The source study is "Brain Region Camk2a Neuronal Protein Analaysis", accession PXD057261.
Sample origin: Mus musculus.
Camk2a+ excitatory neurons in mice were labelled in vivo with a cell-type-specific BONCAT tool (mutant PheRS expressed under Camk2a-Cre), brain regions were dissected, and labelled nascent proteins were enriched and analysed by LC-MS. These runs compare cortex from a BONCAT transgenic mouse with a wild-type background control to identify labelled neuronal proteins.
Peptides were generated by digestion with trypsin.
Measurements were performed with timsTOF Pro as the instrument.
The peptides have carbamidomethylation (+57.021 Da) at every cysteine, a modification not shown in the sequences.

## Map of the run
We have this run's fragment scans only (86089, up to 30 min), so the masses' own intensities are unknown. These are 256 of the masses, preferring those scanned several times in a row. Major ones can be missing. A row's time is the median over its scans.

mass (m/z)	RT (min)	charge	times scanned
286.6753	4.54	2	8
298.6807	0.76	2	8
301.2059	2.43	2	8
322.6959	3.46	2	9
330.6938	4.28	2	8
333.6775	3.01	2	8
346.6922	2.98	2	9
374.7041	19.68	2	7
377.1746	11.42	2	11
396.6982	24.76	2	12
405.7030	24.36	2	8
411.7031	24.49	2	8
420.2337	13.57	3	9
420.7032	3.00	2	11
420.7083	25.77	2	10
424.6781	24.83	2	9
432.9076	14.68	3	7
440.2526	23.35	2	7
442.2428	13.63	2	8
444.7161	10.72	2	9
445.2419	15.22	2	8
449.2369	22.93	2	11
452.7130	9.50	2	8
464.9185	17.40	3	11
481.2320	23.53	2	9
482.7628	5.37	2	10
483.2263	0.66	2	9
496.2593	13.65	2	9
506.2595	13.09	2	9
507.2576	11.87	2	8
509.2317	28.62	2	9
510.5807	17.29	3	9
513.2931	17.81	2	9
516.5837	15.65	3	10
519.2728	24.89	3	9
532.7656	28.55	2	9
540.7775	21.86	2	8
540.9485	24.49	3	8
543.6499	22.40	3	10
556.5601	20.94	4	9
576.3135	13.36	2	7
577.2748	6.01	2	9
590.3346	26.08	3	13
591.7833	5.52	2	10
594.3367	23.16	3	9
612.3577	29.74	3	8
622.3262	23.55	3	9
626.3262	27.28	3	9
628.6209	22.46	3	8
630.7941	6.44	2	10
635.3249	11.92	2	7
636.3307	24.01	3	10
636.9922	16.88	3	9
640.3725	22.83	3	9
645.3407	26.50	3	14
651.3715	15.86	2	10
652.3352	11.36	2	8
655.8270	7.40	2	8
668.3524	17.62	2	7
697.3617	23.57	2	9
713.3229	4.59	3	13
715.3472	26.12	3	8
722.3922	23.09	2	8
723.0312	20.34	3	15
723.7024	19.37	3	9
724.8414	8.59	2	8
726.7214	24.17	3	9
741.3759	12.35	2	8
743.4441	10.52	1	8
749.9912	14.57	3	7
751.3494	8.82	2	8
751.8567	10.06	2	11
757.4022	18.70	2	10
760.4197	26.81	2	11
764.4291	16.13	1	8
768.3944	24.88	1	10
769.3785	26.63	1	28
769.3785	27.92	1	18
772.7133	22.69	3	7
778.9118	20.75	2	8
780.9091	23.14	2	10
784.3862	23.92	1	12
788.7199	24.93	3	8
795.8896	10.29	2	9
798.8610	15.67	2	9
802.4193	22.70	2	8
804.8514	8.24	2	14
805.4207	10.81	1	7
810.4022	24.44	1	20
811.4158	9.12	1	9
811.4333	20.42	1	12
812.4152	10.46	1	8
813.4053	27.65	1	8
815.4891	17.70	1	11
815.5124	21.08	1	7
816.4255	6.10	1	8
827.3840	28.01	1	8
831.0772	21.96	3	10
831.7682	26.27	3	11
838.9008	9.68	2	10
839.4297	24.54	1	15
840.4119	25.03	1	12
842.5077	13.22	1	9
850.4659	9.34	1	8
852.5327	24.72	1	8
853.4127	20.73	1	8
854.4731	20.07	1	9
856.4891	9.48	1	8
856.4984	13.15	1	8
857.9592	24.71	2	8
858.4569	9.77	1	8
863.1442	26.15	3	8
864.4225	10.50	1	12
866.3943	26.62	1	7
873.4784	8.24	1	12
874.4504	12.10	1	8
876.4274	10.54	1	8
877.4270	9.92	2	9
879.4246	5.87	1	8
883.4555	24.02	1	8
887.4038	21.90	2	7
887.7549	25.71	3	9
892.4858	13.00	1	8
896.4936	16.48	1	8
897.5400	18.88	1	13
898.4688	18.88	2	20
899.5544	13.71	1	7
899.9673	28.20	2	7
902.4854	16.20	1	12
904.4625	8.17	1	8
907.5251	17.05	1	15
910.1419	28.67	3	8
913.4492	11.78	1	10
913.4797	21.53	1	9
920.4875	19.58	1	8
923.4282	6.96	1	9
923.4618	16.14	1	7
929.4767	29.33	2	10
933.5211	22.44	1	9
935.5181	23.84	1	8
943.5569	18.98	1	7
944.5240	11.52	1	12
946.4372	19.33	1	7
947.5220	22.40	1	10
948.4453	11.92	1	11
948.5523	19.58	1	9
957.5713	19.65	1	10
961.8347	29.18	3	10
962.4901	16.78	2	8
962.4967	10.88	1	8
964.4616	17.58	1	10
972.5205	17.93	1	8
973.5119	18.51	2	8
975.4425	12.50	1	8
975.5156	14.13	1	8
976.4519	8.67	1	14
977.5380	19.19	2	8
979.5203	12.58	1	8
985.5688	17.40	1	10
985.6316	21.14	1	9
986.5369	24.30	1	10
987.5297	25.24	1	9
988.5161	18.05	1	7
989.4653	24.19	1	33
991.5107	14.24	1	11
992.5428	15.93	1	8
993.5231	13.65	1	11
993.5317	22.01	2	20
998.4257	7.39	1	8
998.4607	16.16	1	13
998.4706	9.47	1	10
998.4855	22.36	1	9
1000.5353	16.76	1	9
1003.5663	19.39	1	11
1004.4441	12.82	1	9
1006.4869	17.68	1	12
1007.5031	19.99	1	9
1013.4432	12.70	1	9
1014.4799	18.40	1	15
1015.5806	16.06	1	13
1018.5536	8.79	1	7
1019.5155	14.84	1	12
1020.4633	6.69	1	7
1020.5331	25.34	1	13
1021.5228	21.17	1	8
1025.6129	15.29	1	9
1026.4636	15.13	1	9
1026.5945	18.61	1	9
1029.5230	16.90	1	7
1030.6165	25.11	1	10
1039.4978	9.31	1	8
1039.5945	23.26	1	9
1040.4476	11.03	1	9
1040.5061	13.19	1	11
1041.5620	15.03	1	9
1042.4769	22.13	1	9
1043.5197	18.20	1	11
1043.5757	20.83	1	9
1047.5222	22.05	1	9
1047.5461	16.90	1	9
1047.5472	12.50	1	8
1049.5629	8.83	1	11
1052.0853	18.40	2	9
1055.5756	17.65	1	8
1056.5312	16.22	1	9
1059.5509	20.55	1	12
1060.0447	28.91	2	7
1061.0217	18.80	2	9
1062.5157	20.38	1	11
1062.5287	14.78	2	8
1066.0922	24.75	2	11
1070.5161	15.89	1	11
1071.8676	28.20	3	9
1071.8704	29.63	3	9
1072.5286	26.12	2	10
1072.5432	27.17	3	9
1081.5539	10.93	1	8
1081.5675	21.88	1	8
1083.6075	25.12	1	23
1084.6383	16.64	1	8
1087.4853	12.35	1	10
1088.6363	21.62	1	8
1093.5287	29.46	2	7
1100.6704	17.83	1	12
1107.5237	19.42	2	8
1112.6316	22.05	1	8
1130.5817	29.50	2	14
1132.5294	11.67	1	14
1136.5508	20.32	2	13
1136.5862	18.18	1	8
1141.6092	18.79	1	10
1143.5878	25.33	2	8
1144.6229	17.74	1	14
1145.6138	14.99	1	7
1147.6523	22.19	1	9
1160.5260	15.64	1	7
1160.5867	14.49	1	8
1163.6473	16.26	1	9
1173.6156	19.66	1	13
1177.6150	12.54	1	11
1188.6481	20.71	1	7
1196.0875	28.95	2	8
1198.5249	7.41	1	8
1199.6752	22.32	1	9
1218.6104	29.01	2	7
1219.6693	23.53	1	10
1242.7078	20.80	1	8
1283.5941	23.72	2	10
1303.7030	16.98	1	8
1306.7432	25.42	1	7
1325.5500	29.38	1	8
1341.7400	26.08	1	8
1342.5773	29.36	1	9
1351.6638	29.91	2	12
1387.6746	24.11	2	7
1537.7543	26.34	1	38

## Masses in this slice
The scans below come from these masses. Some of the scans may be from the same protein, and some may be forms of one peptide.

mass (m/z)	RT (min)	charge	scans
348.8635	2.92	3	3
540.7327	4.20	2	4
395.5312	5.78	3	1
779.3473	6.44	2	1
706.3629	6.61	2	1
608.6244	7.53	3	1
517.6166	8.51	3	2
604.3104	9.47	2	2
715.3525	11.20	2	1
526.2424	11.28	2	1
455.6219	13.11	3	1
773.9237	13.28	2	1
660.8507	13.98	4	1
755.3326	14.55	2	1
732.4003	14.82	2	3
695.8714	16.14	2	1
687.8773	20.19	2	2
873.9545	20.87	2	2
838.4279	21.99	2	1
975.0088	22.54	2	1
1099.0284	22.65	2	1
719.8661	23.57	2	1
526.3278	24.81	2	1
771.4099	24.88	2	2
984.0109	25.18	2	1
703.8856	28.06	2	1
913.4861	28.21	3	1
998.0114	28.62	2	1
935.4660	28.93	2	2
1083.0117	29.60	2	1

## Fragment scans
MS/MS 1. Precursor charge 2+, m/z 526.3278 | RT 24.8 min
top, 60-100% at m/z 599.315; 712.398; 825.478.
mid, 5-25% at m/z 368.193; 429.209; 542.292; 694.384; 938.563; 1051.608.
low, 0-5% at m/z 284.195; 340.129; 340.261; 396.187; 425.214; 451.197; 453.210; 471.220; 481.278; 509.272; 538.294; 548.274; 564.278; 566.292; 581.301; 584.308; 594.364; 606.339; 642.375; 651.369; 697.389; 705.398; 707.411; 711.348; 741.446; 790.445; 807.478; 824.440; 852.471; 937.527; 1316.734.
Proposed sequence: ILILGLD(-h2o)GAGK [very likely]
Source protein: ADP-ribosylation factor-like protein 1 (Arl1, P61211)
Peaks accounted for: internal-ILG at 284.195 | b(3) at 340.261 | y(5) at 429.209 | y(6) at 542.292 | y(7)-18 at 581.301 | y(7) at 599.315 | y(8)-18 at 694.384 | y(8) at 712.398 | y(9)-18 at 807.478 | y(9) at 825.478 | y(10) at 938.563

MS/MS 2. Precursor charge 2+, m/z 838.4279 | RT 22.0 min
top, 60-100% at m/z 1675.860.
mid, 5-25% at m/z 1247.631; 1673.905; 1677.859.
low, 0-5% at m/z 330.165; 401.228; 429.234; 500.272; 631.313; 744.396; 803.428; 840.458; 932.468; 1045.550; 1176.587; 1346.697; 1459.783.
Proposed sequence: SELVAMLEEEELRK [near certain]
Source protein: ADP-ribosylation factor-like protein 1 (Arl1, P61211)
Peaks accounted for: b(3) at 330.165 | b(4) at 429.234 | b(5) at 500.272 | b(6) at 631.313 | b(7) at 744.396 | y(6) at 803.428 | y(7) at 932.468 | y(8) at 1045.550 | y(9) at 1176.587 | y(10) at 1247.631 | y(11) at 1346.697 | y(12) at 1459.783 | p at 1675.860

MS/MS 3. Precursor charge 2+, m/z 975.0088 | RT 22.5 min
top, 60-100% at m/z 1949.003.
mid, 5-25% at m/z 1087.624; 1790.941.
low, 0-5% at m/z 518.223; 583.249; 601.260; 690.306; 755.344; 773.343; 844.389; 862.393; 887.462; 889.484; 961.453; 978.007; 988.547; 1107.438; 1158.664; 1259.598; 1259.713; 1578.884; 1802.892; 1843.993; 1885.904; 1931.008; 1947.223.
Proposed sequence: SAPDFTATAVVD(-h2o)GAFKEIK [toss-up]; or SAPDFTATAVVDGAFKE(-h2o)IK [long shot]
These differ only in where the modification sits.
Source protein: Peroxiredoxin-2 (Prdx2, Q61171), if the peptide is right
Peaks accounted for, assuming the first: b(5) at 518.223 | b(6)-18 at 601.260 | b(7) at 690.306 | b(8)-18 at 773.343 | b(9)-18 at 844.389 | b(9) at 862.393 | y(17)-17^2 at 887.462 | y(8) at 889.484 | b(10) at 961.453 | y(9) at 988.547 | y(10) at 1087.624 | y(11) at 1158.664 | y(12) at 1259.713 | y(15) at 1578.884 | y(17) at 1790.941 | b(18) at 1802.892 | y(18)-18 at 1843.993 | p at 1949.003

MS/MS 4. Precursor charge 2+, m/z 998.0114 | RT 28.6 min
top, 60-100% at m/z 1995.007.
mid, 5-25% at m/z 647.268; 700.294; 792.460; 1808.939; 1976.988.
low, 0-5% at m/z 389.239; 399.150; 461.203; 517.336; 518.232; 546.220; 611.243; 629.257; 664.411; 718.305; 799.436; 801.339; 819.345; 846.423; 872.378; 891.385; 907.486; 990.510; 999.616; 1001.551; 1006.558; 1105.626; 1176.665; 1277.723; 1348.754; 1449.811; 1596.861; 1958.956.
Proposed sequence: (fo)-SAPDFTATAVVDGAFKEIK [very likely]
Source protein: Peroxiredoxin-2 (Prdx2, Q61171)
Peaks accounted for: y(3) at 389.239 | b(4) at 399.150 | internal-PDFT at 461.203 | y(4) at 517.336 | b(5) at 546.220 | b(6)-18 at 629.257 | b(6) at 647.268 | y(5) at 664.411 | b(7)-18 at 700.294 | b(7) at 718.305 | y(7) at 792.460 | b(8)-18 at 801.339 | b(8) at 819.345 | b(9)-18 at 872.378 | y(8) at 907.486 | y(9) at 1006.558 | y(10) at 1105.626 | y(11) at 1176.665 | y(12) at 1277.723 | y(13) at 1348.754 | y(14) at 1449.811 | y(15) at 1596.861 | y(17) at 1808.939 | p at 1995.007

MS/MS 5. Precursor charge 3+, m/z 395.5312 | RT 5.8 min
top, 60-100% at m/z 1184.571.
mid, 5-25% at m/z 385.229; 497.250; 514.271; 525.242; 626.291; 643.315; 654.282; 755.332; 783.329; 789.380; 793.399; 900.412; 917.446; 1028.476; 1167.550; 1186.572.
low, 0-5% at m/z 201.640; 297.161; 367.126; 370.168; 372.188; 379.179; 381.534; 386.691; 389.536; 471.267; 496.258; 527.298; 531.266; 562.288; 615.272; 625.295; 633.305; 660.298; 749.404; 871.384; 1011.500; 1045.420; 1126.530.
Proposed sequence: (pyro)-QRQEEEARR [near certain]
Source protein: 26S proteasome non-ATPase regulatory subunit 4 (Psmd4, O35226)
Peaks accounted for: y(3)-17 at 385.229 | a(4) at 497.250 | y(4)-17 at 514.271 | b(4) at 525.242 | a(5) at 626.291 | y(5)-17 at 643.315 | b(5) at 654.282 | a(6) at 755.332 | b(6) at 783.329 | y(6) at 789.380 | y(7)-17 at 900.412 | y(7) at 917.446 | p at 1184.571

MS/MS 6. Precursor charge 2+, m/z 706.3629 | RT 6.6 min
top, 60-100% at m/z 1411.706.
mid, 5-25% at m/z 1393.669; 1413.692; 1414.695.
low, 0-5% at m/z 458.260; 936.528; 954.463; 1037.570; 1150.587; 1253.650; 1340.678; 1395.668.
Proposed sequence: ASSETPRPQPVDK [very likely]
Source protein: RING finger protein 214 (Rnf214, Q8BFU3)
Peaks accounted for: y(4) at 458.260 | y(8) at 936.528 | b(9) at 954.463 | y(9) at 1037.570 | b(11) at 1150.587 | y(11) at 1253.650 | y(12) at 1340.678

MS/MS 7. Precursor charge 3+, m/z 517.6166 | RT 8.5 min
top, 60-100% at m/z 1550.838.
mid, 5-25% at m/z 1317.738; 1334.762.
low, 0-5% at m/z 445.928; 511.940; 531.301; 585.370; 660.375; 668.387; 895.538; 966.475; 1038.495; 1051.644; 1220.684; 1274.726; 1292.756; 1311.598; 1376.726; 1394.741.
Proposed sequence: SEPADRPGRVPLTR [very likely]
Source protein: Microtubule-associated protein 1S (Map1s, Q8C052)
Peaks accounted for: p-17^3 at 511.940 | y(5) at 585.370 | y(8) at 895.538 | b(9) at 966.475 | y(9) at 1051.644 | y(11)-17 at 1220.684 | y(12)-17 at 1317.738 | y(12) at 1334.762 | b(13) at 1376.726 | p at 1550.838

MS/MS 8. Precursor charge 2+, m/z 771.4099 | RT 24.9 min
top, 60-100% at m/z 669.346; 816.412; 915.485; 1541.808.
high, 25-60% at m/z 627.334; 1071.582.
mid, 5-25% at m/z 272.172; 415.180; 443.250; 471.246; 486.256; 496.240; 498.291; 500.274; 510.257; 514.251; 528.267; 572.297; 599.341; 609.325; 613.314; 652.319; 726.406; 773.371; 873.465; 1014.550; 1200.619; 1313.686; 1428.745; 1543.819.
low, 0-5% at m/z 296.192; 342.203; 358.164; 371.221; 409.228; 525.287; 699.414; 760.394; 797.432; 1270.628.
Proposed sequence: LDLEGVVFPYHPR [near certain]
Source protein: Hyaluronan and proteoglycan link protein 4 (Hapln4, Q80WM4)
Peaks accounted for: y(2) at 272.172 | b(3) at 342.203 | internal-DLE at 358.164 | y(3) at 409.228 | internal-DLEG at 415.180 | a(4) at 443.250 | b(4) at 471.246 | a(5) at 500.274 | b(5)-18 at 510.257 | b(5) at 528.267 | y(4) at 572.297 | a(6) at 599.341 | b(6)-18 at 609.325 | b(6) at 627.334 | y(5)-17 at 652.319 | y(5) at 669.346 | b(7) at 726.406 | y(6) at 816.412 | b(8) at 873.465 | y(7) at 915.485 | y(8) at 1014.550 | y(9) at 1071.582 | y(10) at 1200.619 | b(11) at 1270.628 | y(11) at 1313.686 | y(12) at 1428.745 | p at 1541.808

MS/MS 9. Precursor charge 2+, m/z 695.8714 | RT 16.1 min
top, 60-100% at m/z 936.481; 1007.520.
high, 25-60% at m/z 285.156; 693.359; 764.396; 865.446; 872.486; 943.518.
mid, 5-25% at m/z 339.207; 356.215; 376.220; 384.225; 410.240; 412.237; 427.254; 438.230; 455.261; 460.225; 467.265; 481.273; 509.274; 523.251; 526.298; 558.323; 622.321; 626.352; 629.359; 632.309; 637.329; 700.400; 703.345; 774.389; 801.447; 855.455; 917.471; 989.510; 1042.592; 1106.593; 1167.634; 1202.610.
Proposed sequence: GLNVAATAAVM(ox)AASK [near certain]
Source protein: Receptor expression-enhancing protein 1 (Reep1, Q8BGH4)
Peaks accounted for: b(3) at 285.156 | y(4) at 376.220 | b(4) at 384.225 | b(5)-17 at 438.230 | b(5) at 455.261 | b(6)-17 at 509.274 | y(5) at 523.251 | b(6) at 526.298 | y(6)-64 at 558.323 | y(6) at 622.321 | y(7)-64 at 629.359 | y(7) at 693.359 | y(8)-64 at 700.400 | y(8) at 764.396 | y(9)-64 at 801.447 | y(9) at 865.446 | y(10)-64 at 872.486 | y(10) at 936.481 | y(11)-64 at 943.518 | y(11)-18 at 989.510 | y(11) at 1007.520 | y(12)-64 at 1042.592 | y(12) at 1106.593 | y(13)-18 at 1202.610

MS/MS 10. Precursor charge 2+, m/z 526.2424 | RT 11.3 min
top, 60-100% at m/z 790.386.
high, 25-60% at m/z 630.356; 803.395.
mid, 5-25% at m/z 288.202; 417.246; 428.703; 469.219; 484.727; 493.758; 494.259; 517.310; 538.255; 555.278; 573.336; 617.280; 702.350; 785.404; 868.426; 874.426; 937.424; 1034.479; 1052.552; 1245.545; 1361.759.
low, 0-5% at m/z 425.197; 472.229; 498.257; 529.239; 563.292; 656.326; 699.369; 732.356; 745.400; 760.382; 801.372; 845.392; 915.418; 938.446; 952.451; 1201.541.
Proposed sequence: TM(ox)TFGWHR [near certain]
Source protein: Probable proton-coupled zinc antiporter SLC30A3 (Slc30a3, P97441)
Peaks accounted for: y(3) at 498.257 | y(4)-17 at 538.255 | y(4) at 555.278 | y(5) at 702.350 | y(6) at 803.395

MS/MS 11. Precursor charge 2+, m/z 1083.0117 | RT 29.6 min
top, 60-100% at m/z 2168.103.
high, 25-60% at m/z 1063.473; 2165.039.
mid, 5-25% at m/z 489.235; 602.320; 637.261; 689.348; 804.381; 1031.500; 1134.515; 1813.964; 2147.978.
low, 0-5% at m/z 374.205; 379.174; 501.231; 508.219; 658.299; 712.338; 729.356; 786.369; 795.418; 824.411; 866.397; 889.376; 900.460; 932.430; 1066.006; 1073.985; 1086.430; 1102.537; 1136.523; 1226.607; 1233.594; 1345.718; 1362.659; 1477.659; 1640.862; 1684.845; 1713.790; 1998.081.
Proposed sequence: (fo)-FVVDLSDQVAPTDIEEGM(ox)R [very likely]
Source protein: 26S proteasome regulatory subunit 7 (Psmc2, P46471)
Peaks accounted for: b(3) at 374.205 | y(3) at 379.174 | b(4) at 489.235 | y(4) at 508.219 | b(5) at 602.320 | y(5) at 637.261 | b(6) at 689.348 | b(7)-18 at 786.369 | b(7) at 804.381 | b(8) at 932.430 | b(9) at 1031.500 | y(9) at 1063.473 | p-18^2 at 1073.985 | b(10) at 1102.537 | y(10) at 1134.515 | y(11) at 1233.594

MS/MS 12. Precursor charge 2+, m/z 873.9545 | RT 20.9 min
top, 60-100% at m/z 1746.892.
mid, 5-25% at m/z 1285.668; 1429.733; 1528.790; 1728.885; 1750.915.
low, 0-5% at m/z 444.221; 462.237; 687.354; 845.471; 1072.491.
Proposed sequence: AFVGSPVEDNEKDLVK [very likely]
Source protein: 26S proteasome non-ATPase regulatory subunit 4 (Psmd4, O35226)
Peaks accounted for: b(5)-18 at 444.221 | b(5) at 462.237 | y(7) at 845.471 | y(11) at 1285.668 | y(13) at 1429.733 | y(14) at 1528.790 | p at 1746.892

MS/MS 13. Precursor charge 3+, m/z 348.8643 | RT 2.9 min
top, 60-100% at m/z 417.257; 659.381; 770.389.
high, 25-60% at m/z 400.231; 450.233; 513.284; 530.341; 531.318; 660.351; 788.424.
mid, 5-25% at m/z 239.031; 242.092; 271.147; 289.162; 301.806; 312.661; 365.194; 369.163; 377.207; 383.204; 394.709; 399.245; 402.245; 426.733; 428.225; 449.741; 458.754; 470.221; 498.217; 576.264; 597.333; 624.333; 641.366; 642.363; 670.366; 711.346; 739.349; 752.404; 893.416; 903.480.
Proposed sequence: KQEELNRK [near certain]
Source protein: Secretory carrier-associated membrane protein 3 (Scamp3, O35609)
Peaks accounted for: y(6)^2 at 394.709 | y(3)-18 at 399.245 | y(3)-17 at 400.231 | y(3) at 417.257 | b(7)^2 at 449.741 | y(7)-17^2 at 450.233 | y(7)^2 at 458.754 | b(4)-17 at 498.217 | y(4) at 530.341 | y(5)-18 at 641.366 | y(5)-17 at 642.363 | y(5) at 659.381 | y(6) at 788.424

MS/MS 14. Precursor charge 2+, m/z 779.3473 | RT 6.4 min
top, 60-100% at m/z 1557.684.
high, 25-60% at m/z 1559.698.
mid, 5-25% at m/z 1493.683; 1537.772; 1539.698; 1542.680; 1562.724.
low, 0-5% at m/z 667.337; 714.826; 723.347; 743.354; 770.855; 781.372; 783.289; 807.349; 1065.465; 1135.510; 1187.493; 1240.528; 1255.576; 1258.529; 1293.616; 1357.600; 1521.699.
Proposed sequence: AEVAAGDHPTDAEM(ox)K [very likely]
Source protein: Peptidyl-prolyl cis-trans isomerase FKBP4 (Fkbp4, P30416)
Peaks accounted for: y(7)-64 at 743.354 | y(7) at 807.349 | y(11) at 1187.493 | y(12)-18 at 1240.528 | y(12) at 1258.529 | y(13) at 1357.600 | p at 1557.684

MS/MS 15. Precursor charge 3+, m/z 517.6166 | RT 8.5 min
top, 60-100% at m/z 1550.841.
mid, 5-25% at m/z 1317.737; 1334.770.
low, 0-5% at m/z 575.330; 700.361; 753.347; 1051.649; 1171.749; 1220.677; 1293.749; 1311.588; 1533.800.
Proposed sequence: SEPADRPGRVPLTR [toss-up]
Source protein: Microtubule-associated protein 1S (Map1s, Q8C052), if the peptide is right
Peaks accounted for: y(10)-17^2 at 575.330 | b(7) at 753.347 | y(9) at 1051.649 | y(11)-17 at 1220.677 | y(12)-17 at 1317.737 | y(12) at 1334.770 | p at 1550.841

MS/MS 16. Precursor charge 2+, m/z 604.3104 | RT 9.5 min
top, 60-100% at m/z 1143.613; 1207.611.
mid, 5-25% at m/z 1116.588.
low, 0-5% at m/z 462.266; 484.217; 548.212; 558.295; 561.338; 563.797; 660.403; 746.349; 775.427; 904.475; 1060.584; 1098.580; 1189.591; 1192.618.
Proposed sequence: M(ox)REDVVSSIR [very likely]
Source protein: Mitochondrial import receptor subunit TOM5 homolog (Tomm5, B1AXP6)
Peaks accounted for: y(4) at 462.266 | b(4)-64 at 484.217 | b(4) at 548.212 | y(5) at 561.338 | y(6) at 660.403 | b(6) at 746.349 | y(7) at 775.427 | y(8) at 904.475 | y(9) at 1060.584 | p at 1207.611

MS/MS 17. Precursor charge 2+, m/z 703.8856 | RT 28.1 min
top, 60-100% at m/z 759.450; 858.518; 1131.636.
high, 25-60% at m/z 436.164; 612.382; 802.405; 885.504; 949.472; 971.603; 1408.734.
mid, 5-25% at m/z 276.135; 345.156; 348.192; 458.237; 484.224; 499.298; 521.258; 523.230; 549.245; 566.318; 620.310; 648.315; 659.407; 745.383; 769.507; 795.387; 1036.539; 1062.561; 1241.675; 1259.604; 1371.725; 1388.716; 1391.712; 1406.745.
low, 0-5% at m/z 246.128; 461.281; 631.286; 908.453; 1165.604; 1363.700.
Proposed sequence: FQCIVFLNIPR [near certain]
Source protein: Diacylglycerol kinase iota (Dgki, D3YWQ0)
Peaks accounted for: b(2) at 276.135 | b(3) at 436.164 | y(4) at 499.298 | b(4) at 549.245 | y(9)^2 at 566.318 | y(5) at 612.382 | b(5)-17 at 631.286 | b(5) at 648.315 | y(6) at 759.450 | b(6) at 795.387 | y(7) at 858.518 | y(8) at 971.603 | y(9) at 1131.636

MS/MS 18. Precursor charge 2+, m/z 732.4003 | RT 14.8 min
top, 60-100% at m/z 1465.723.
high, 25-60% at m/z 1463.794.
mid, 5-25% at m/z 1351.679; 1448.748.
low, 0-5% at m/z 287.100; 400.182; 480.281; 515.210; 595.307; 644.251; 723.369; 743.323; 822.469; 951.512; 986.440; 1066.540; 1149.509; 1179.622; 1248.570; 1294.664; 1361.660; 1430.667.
Proposed sequence: not identified
Some peaks fit a peptide that may have been co-isolated: NGDLDEVKDYVAK [z=2] - b(3) at 287.100 | b(4) at 400.182 | y(4) at 480.281 | b(5) at 515.210 | y(5) at 595.307 | b(6) at 644.251 | b(7) at 743.323 | y(7) at 822.469 | y(8) at 951.512 | b(9) at 986.440 | y(9) at 1066.540 | b(10) at 1149.509 | y(10) at 1179.622 | b(11) at 1248.570 | y(12) at 1351.679

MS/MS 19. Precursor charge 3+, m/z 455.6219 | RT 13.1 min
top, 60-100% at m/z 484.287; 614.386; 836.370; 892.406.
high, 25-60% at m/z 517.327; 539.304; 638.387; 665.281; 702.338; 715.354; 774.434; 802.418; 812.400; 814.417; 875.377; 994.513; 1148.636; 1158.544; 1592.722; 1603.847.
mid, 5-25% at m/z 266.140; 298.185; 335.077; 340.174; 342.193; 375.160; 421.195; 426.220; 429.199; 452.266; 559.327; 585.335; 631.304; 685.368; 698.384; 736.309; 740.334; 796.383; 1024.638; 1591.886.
Proposed sequence: LVKPAEIPELKK [very likely]
Source protein: Solute carrier family 4 (anion exchanger), member 1, adaptor protein (Slc4a1ap, E9PX68)
Peaks accounted for: y(4) at 517.327 | y(5) at 614.386 | b(6) at 638.387

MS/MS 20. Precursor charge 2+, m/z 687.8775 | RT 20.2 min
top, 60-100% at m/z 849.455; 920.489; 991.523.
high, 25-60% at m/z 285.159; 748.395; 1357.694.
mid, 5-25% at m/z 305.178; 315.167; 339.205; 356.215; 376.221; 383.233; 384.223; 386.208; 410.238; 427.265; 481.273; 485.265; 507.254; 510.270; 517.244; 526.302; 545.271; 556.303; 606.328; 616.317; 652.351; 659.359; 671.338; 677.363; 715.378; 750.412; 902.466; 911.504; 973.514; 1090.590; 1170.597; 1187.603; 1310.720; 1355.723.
Relative to scan 9, this peptide measures about 15.99 Da lighter. Shared peaks include scan 9's b(3), b(4), b(6) and y(4). Moved by the same mass: scan 9's y(5) to 507.254, y(6) to 606.328, y(7) to 677.363, y(8) to 748.395, y(9) to 849.455.
Proposed sequence: GLNVAATAAVMAASK [near certain]
Source protein: Receptor expression-enhancing protein 1 (Reep1, Q8BGH4)
Peaks accounted for: b(3) at 285.159 | y(3) at 305.178 | internal-AATA at 315.167 | y(4) at 376.221 | b(4) at 384.223 | y(5) at 507.254 | b(6) at 526.302 | y(6) at 606.328 | y(14)^2 at 659.359 | y(7) at 677.363 | y(8) at 748.395 | y(9) at 849.455 | y(10)-18 at 902.466 | y(10) at 920.489 | y(11)-18 at 973.514 | y(11) at 991.523 | y(12) at 1090.590 | y(13)-17 at 1187.603

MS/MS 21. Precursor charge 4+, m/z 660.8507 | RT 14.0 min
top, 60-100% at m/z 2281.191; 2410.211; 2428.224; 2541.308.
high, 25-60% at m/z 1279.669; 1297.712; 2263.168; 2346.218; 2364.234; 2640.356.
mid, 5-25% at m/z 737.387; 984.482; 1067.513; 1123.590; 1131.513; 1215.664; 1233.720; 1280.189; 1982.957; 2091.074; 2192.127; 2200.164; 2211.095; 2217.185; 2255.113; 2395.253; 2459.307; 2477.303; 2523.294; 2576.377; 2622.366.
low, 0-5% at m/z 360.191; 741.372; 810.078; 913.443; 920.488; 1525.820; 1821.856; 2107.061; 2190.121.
Proposed sequence: VLM(ox)ATNRPDTLDPALM(ox)RPGRLDR [very likely]
Source protein: 26S proteasome regulatory subunit 7 (Psmc2, P46471)
Peaks accounted for: b(3) at 360.191 | y(19)^3 at 737.387 | y(21)^3 at 810.078 | y(11)-64 at 1233.720 | b(12)-64 at 1279.669 | y(11) at 1297.712 | y(13) at 1525.820 | y(18)-18 at 2091.074 | y(19)-18 at 2192.127 | y(20)-64 at 2217.185 | y(20)-18 at 2263.168 | y(20) at 2281.191 | y(21)-64 at 2364.234 | y(21)-18 at 2410.211 | y(21) at 2428.224 | y(22)-64 at 2477.303 | y(22)-18 at 2523.294 | y(22) at 2541.308 | p at 2640.356

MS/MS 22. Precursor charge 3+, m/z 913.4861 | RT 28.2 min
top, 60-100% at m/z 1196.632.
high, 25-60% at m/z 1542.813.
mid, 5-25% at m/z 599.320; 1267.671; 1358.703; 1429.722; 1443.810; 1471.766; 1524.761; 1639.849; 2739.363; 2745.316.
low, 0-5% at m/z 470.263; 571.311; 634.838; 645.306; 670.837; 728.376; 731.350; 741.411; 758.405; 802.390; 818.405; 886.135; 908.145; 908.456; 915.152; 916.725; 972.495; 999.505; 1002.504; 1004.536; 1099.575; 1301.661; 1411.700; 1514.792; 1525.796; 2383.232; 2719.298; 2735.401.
Proposed sequence: INELTGIKESDTGLAPPALWDLAADK [very likely]
Source protein: 26S proteasome regulatory subunit 7 (Psmc2, P46471)
Peaks accounted for: b(4) at 470.263 | b(5) at 571.311 | b(13)-18^2 at 670.837 | b(7) at 741.411 | y(7) at 818.405 | y(19)^2 at 999.505 | y(10) at 1099.575 | y(11) at 1196.632 | y(12) at 1267.671 | b(12) at 1301.661 | b(13) at 1358.703 | b(14) at 1471.766 | b(15)-17 at 1525.796 | b(15) at 1542.813 | b(16) at 1639.849

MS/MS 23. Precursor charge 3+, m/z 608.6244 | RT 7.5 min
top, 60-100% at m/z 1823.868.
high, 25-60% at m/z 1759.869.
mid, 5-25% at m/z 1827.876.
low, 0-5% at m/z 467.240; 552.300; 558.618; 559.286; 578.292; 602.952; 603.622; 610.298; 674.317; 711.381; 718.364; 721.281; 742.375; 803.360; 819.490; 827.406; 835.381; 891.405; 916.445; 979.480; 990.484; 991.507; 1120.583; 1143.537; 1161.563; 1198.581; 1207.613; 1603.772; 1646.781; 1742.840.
Proposed sequence: RM(ox)EGSGSLGLEESGSRR [toss-up]
Source protein: Nuclear inhibitor of protein phosphatase 1 (Ppp1r8, Q8R3G1), if the peptide is right
Peaks accounted for: y(8)^2 at 467.240 | y(10)^2 at 552.300 | p-17^3 at 602.952 | y(6)-17 at 674.317 | b(7) at 721.281 | y(7)-17 at 803.360 | b(9) at 891.405 | y(8)-17 at 916.445 | y(9) at 990.484 | y(16)-64 at 1603.772 | p at 1823.868

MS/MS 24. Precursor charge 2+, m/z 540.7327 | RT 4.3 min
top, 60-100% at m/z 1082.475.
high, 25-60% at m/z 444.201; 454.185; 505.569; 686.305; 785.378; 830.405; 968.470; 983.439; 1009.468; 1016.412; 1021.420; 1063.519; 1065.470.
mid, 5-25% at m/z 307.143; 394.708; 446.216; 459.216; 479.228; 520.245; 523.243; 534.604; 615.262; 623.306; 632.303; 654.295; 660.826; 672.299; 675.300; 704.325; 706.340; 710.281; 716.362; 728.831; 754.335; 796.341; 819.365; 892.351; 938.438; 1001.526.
Proposed sequence: (pyro)-QADPGFFCR [toss-up]
Source protein: Phosphomevalonate kinase (Pmvk, Q9D1G2), if the peptide is right
Peaks accounted for: y(5) at 686.305

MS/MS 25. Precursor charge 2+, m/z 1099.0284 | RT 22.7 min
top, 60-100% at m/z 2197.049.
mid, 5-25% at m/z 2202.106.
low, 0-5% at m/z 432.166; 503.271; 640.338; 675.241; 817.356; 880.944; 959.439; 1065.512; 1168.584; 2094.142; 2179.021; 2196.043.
Proposed sequence: ACAEQDGILASAEQLHAAWR [toss-up]
Source protein: Hyaluronan and proteoglycan link protein 4 (Hapln4, Q80WM4), if the peptide is right
Peaks accounted for: y(4) at 503.271 | y(5) at 640.338 | b(6) at 675.241 | y(10) at 1168.584 | p at 2197.049

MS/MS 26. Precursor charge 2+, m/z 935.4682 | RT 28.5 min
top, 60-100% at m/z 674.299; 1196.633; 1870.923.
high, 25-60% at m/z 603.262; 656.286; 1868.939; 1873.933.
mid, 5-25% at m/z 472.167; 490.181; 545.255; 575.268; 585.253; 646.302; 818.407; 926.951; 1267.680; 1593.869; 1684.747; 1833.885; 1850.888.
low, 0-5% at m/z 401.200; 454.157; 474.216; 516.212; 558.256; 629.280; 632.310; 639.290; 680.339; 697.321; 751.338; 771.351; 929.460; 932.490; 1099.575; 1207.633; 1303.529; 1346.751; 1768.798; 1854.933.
Relative to scan 22, the neutral mass is about 868.51 Da lighter. Recurring here: scan 22's y(7), y(10), y(11) and y(12). Shifted by that mass: scan 22's b(13) to 490.181 (b(5) here), b(14) to 603.262 (b(6) here), b(15) to 674.299 (b(7) here), b(16) to 771.351 (b(8) here).
Proposed sequence: ESDTGLAPPALWDLAADK [very likely]
Source protein: 26S proteasome regulatory subunit 7 (Psmc2, P46471)
Peaks accounted for: b(5)-18 at 472.167 | b(5) at 490.181 | a(6) at 575.268 | b(6)-18 at 585.253 | b(6) at 603.262 | a(7) at 646.302 | b(7)-18 at 656.286 | b(7) at 674.299 | internal-PPALWD at 680.339 | b(8) at 771.351 | y(7) at 818.407 | p-17^2 at 926.951 | y(10) at 1099.575 | y(11) at 1196.633 | y(12) at 1267.680

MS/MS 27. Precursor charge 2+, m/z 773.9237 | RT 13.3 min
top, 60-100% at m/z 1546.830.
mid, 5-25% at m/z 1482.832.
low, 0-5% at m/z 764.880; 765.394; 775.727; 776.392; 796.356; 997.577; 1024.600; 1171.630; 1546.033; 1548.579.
Proposed sequence: RGLNVAATAAVM(ox)AASK [toss-up]
Source protein: Receptor expression-enhancing protein 1 (Reep1, Q8BGH4), if the peptide is right
Peaks accounted for: p-17^2 at 765.394 | b(11) at 1024.600 | b(12) at 1171.630 | p at 1546.830

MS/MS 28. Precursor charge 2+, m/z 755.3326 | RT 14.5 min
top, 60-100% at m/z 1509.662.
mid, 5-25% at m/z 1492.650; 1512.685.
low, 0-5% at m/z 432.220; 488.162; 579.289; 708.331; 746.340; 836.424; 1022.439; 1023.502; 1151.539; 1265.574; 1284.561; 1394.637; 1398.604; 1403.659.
Proposed sequence: DENEWKEFEQR [very likely]
Source protein: Protein CDV3 (Cdv3, Q4VAA2)
Peaks accounted for: y(3) at 432.220 | b(4) at 488.162 | y(4) at 579.289 | y(5) at 708.331 | y(6) at 836.424 | y(8) at 1151.539 | y(10) at 1394.637 | p at 1509.662

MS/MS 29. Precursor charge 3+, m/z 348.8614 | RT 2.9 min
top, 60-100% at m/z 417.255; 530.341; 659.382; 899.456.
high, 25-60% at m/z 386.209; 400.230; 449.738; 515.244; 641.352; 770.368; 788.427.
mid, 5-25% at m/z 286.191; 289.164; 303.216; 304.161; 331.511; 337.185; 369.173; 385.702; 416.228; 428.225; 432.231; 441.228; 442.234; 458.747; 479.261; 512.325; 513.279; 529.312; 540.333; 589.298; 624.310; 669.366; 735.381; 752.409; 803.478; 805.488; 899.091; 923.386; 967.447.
The same precursor as scan 13 and at about the same time. Recurring here: that scan's b(7)^2, y(3), y(4), y(5), y(6) and y(7)^2.
Proposed sequence: KQEELNRK [very likely]
Source protein: Secretory carrier-associated membrane protein 3 (Scamp3, O35609)
Peaks accounted for: y(2)-17 at 286.191 | y(2) at 303.216 | b(3)-17 at 369.173 | b(3) at 386.209 | y(3)-17 at 400.230 | y(3) at 417.255 | b(7)-17^2 at 441.228 | b(7)^2 at 449.738 | y(7)^2 at 458.747 | internal-ELNR at 513.279 | b(4) at 515.244 | y(4) at 530.341 | y(5) at 659.382 | y(6) at 788.427 | y(7)-17 at 899.456

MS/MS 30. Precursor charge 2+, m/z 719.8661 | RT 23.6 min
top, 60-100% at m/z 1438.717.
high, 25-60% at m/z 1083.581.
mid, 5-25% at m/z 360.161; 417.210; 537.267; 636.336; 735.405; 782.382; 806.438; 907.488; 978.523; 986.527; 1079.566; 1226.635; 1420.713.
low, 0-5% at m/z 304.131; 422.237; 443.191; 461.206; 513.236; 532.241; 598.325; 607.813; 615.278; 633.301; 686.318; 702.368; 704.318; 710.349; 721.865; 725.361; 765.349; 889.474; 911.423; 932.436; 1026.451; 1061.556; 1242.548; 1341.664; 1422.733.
Proposed sequence: PDFTATAVVDGAFK [near certain]
Source protein: Peroxiredoxin-2 (Prdx2, Q61171)
Peaks accounted for: b(3) at 360.161 | y(4) at 422.237 | b(4)-18 at 443.191 | b(4) at 461.206 | b(5) at 532.241 | y(5) at 537.267 | b(6)-18 at 615.278 | y(6) at 636.336 | b(7)-18 at 686.318 | b(7) at 704.318 | y(7) at 735.405 | y(8) at 806.438 | y(9)-18 at 889.474 | y(9) at 907.488 | y(10) at 978.523 | y(11)-18 at 1061.556 | y(11) at 1079.566 | y(12) at 1226.635 | y(13) at 1341.664 | p at 1438.717

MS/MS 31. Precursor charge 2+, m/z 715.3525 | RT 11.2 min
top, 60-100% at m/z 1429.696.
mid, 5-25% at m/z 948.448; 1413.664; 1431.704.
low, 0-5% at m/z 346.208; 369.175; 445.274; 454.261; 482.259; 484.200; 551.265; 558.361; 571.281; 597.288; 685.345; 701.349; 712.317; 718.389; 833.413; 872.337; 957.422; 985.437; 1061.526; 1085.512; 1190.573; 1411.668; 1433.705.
Proposed sequence: (pyro)-EKEIDDCLVQAK [likely]
Source protein: Receptor expression-enhancing protein 1 (Reep1, Q8BGH4), if the peptide is right
Peaks accounted for: y(3) at 346.208 | b(3) at 369.175 | y(4) at 445.274 | b(4) at 482.259 | y(5) at 558.361 | b(5) at 597.288 | b(6) at 712.317 | y(6) at 718.389 | y(7) at 833.413 | b(7) at 872.337 | y(8) at 948.448 | b(8) at 985.437 | y(9) at 1061.526 | y(10) at 1190.573 | p at 1429.696

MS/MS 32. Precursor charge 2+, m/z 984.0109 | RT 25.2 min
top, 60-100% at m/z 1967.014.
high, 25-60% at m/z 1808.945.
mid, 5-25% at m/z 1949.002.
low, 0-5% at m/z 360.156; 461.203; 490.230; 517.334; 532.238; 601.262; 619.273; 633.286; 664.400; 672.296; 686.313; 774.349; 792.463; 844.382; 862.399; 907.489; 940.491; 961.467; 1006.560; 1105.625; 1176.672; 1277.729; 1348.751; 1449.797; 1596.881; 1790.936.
Compared with scan 4, the neutral mass is about 28.00 Da lighter. Shared peaks include that scan's y(9), y(10), y(11), y(12), y(13), y(14), y(15) and y(17). Shifted by that mass: that scan's b(6) to 619.273.
Proposed sequence: SAPDFTATAVVDGAFKEIK [near certain]
Source protein: Peroxiredoxin-2 (Prdx2, Q61171)
Peaks accounted for: internal-PDF at 360.156 | internal-PDFT at 461.203 | y(4) at 517.334 | internal-PDFTA at 532.238 | b(6)-18 at 601.262 | b(6) at 619.273 | internal-PDFTAT at 633.286 | y(5) at 664.400 | b(7)-18 at 672.296 | y(7) at 792.463 | b(9)-18 at 844.382 | b(9) at 862.399 | y(8) at 907.489 | y(18)^2 at 940.491 | b(10) at 961.467 | y(9) at 1006.560 | y(10) at 1105.625 | y(11) at 1176.672 | y(12) at 1277.729 | y(13) at 1348.751 | y(14) at 1449.797 | y(15) at 1596.881 | y(17)-18 at 1790.936 | y(17) at 1808.945 | p at 1967.014

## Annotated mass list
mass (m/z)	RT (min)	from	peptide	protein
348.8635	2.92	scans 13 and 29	KQEELNRK	Scamp3
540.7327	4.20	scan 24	(pyro)-QADPGFFCR (uncertain)	Pmvk, if the peptide is right
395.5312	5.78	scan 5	(pyro)-QRQEEEARR	Psmd4
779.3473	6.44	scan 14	AEVAAGDHPTDAEM(ox)K	Fkbp4
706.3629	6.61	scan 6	ASSETPRPQPVDK	Rnf214
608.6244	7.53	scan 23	RM(ox)EGSGSLGLEESGSRR (uncertain)	Ppp1r8, if the peptide is right
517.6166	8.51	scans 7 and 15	SEPADRPGRVPLTR	Map1s
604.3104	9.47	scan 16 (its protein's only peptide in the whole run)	M(ox)REDVVSSIR	Tomm5 (rests on one peptide)
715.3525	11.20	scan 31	(pyro)-EKEIDDCLVQAK (uncertain)	Reep1, if the peptide is right
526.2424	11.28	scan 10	TM(ox)TFGWHR	Slc30a3
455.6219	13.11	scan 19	LVKPAEIPELKK	Slc4a1ap
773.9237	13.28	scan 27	RGLNVAATAAVM(ox)AASK (uncertain)	Reep1, if the peptide is right
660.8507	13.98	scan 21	VLM(ox)ATNRPDTLDPALM(ox)RPGRLDR	Psmc2
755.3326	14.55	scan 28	DENEWKEFEQR	Cdv3
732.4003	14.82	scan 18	no label	-
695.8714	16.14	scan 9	GLNVAATAAVM(ox)AASK	Reep1
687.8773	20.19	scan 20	GLNVAATAAVMAASK	Reep1
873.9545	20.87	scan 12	AFVGSPVEDNEKDLVK	Psmd4
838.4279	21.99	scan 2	SELVAMLEEEELRK	Arl1
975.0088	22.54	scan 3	SAPDFTATAVVD(-h2o)GAFKEIK (uncertain)	Prdx2, if the peptide is right
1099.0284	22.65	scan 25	ACAEQDGILASAEQLHAAWR (uncertain)	Hapln4, if the peptide is right
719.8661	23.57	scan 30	PDFTATAVVDGAFK	Prdx2
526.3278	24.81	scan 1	ILILGLD(-h2o)GAGK	Arl1
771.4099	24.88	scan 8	LDLEGVVFPYHPR	Hapln4
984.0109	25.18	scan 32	SAPDFTATAVVDGAFKEIK	Prdx2
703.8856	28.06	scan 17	FQCIVFLNIPR	Dgki
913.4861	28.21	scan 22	INELTGIKESDTGLAPPALWDLAADK	Psmc2
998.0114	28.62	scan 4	(fo)-SAPDFTATAVVDGAFKEIK	Prdx2
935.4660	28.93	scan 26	ESDTGLAPPALWDLAADK	Psmc2
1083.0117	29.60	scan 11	(fo)-FVVDLSDQVAPTDIEEGM(ox)R	Psmc2

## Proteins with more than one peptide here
- Scans 1 and 2: 2 peptides of ADP-ribosylation factor-like protein 1 (Arl1, P61211). These scans cover residues 20-30 and 105-118 of its 181 residues.
- Scans 4, 30 and 32: 2 peptides of Peroxiredoxin-2 (Prdx2, Q61171). These scans cover residues 11-29 of its 198 residues. Scan 3 may belong here too.
- Scans 5 and 12: 2 peptides of 26S proteasome non-ATPase regulatory subunit 4 (Psmd4, O35226). These scans cover residues 111-126 and 229-237 of its 376 residues.
- Scans 11, 21, 22 and 26: 4 peptides of 26S proteasome regulatory subunit 7 (Psmc2, P46471). These scans cover residues 59-84, 121-139 and 317-339 of its 433 residues.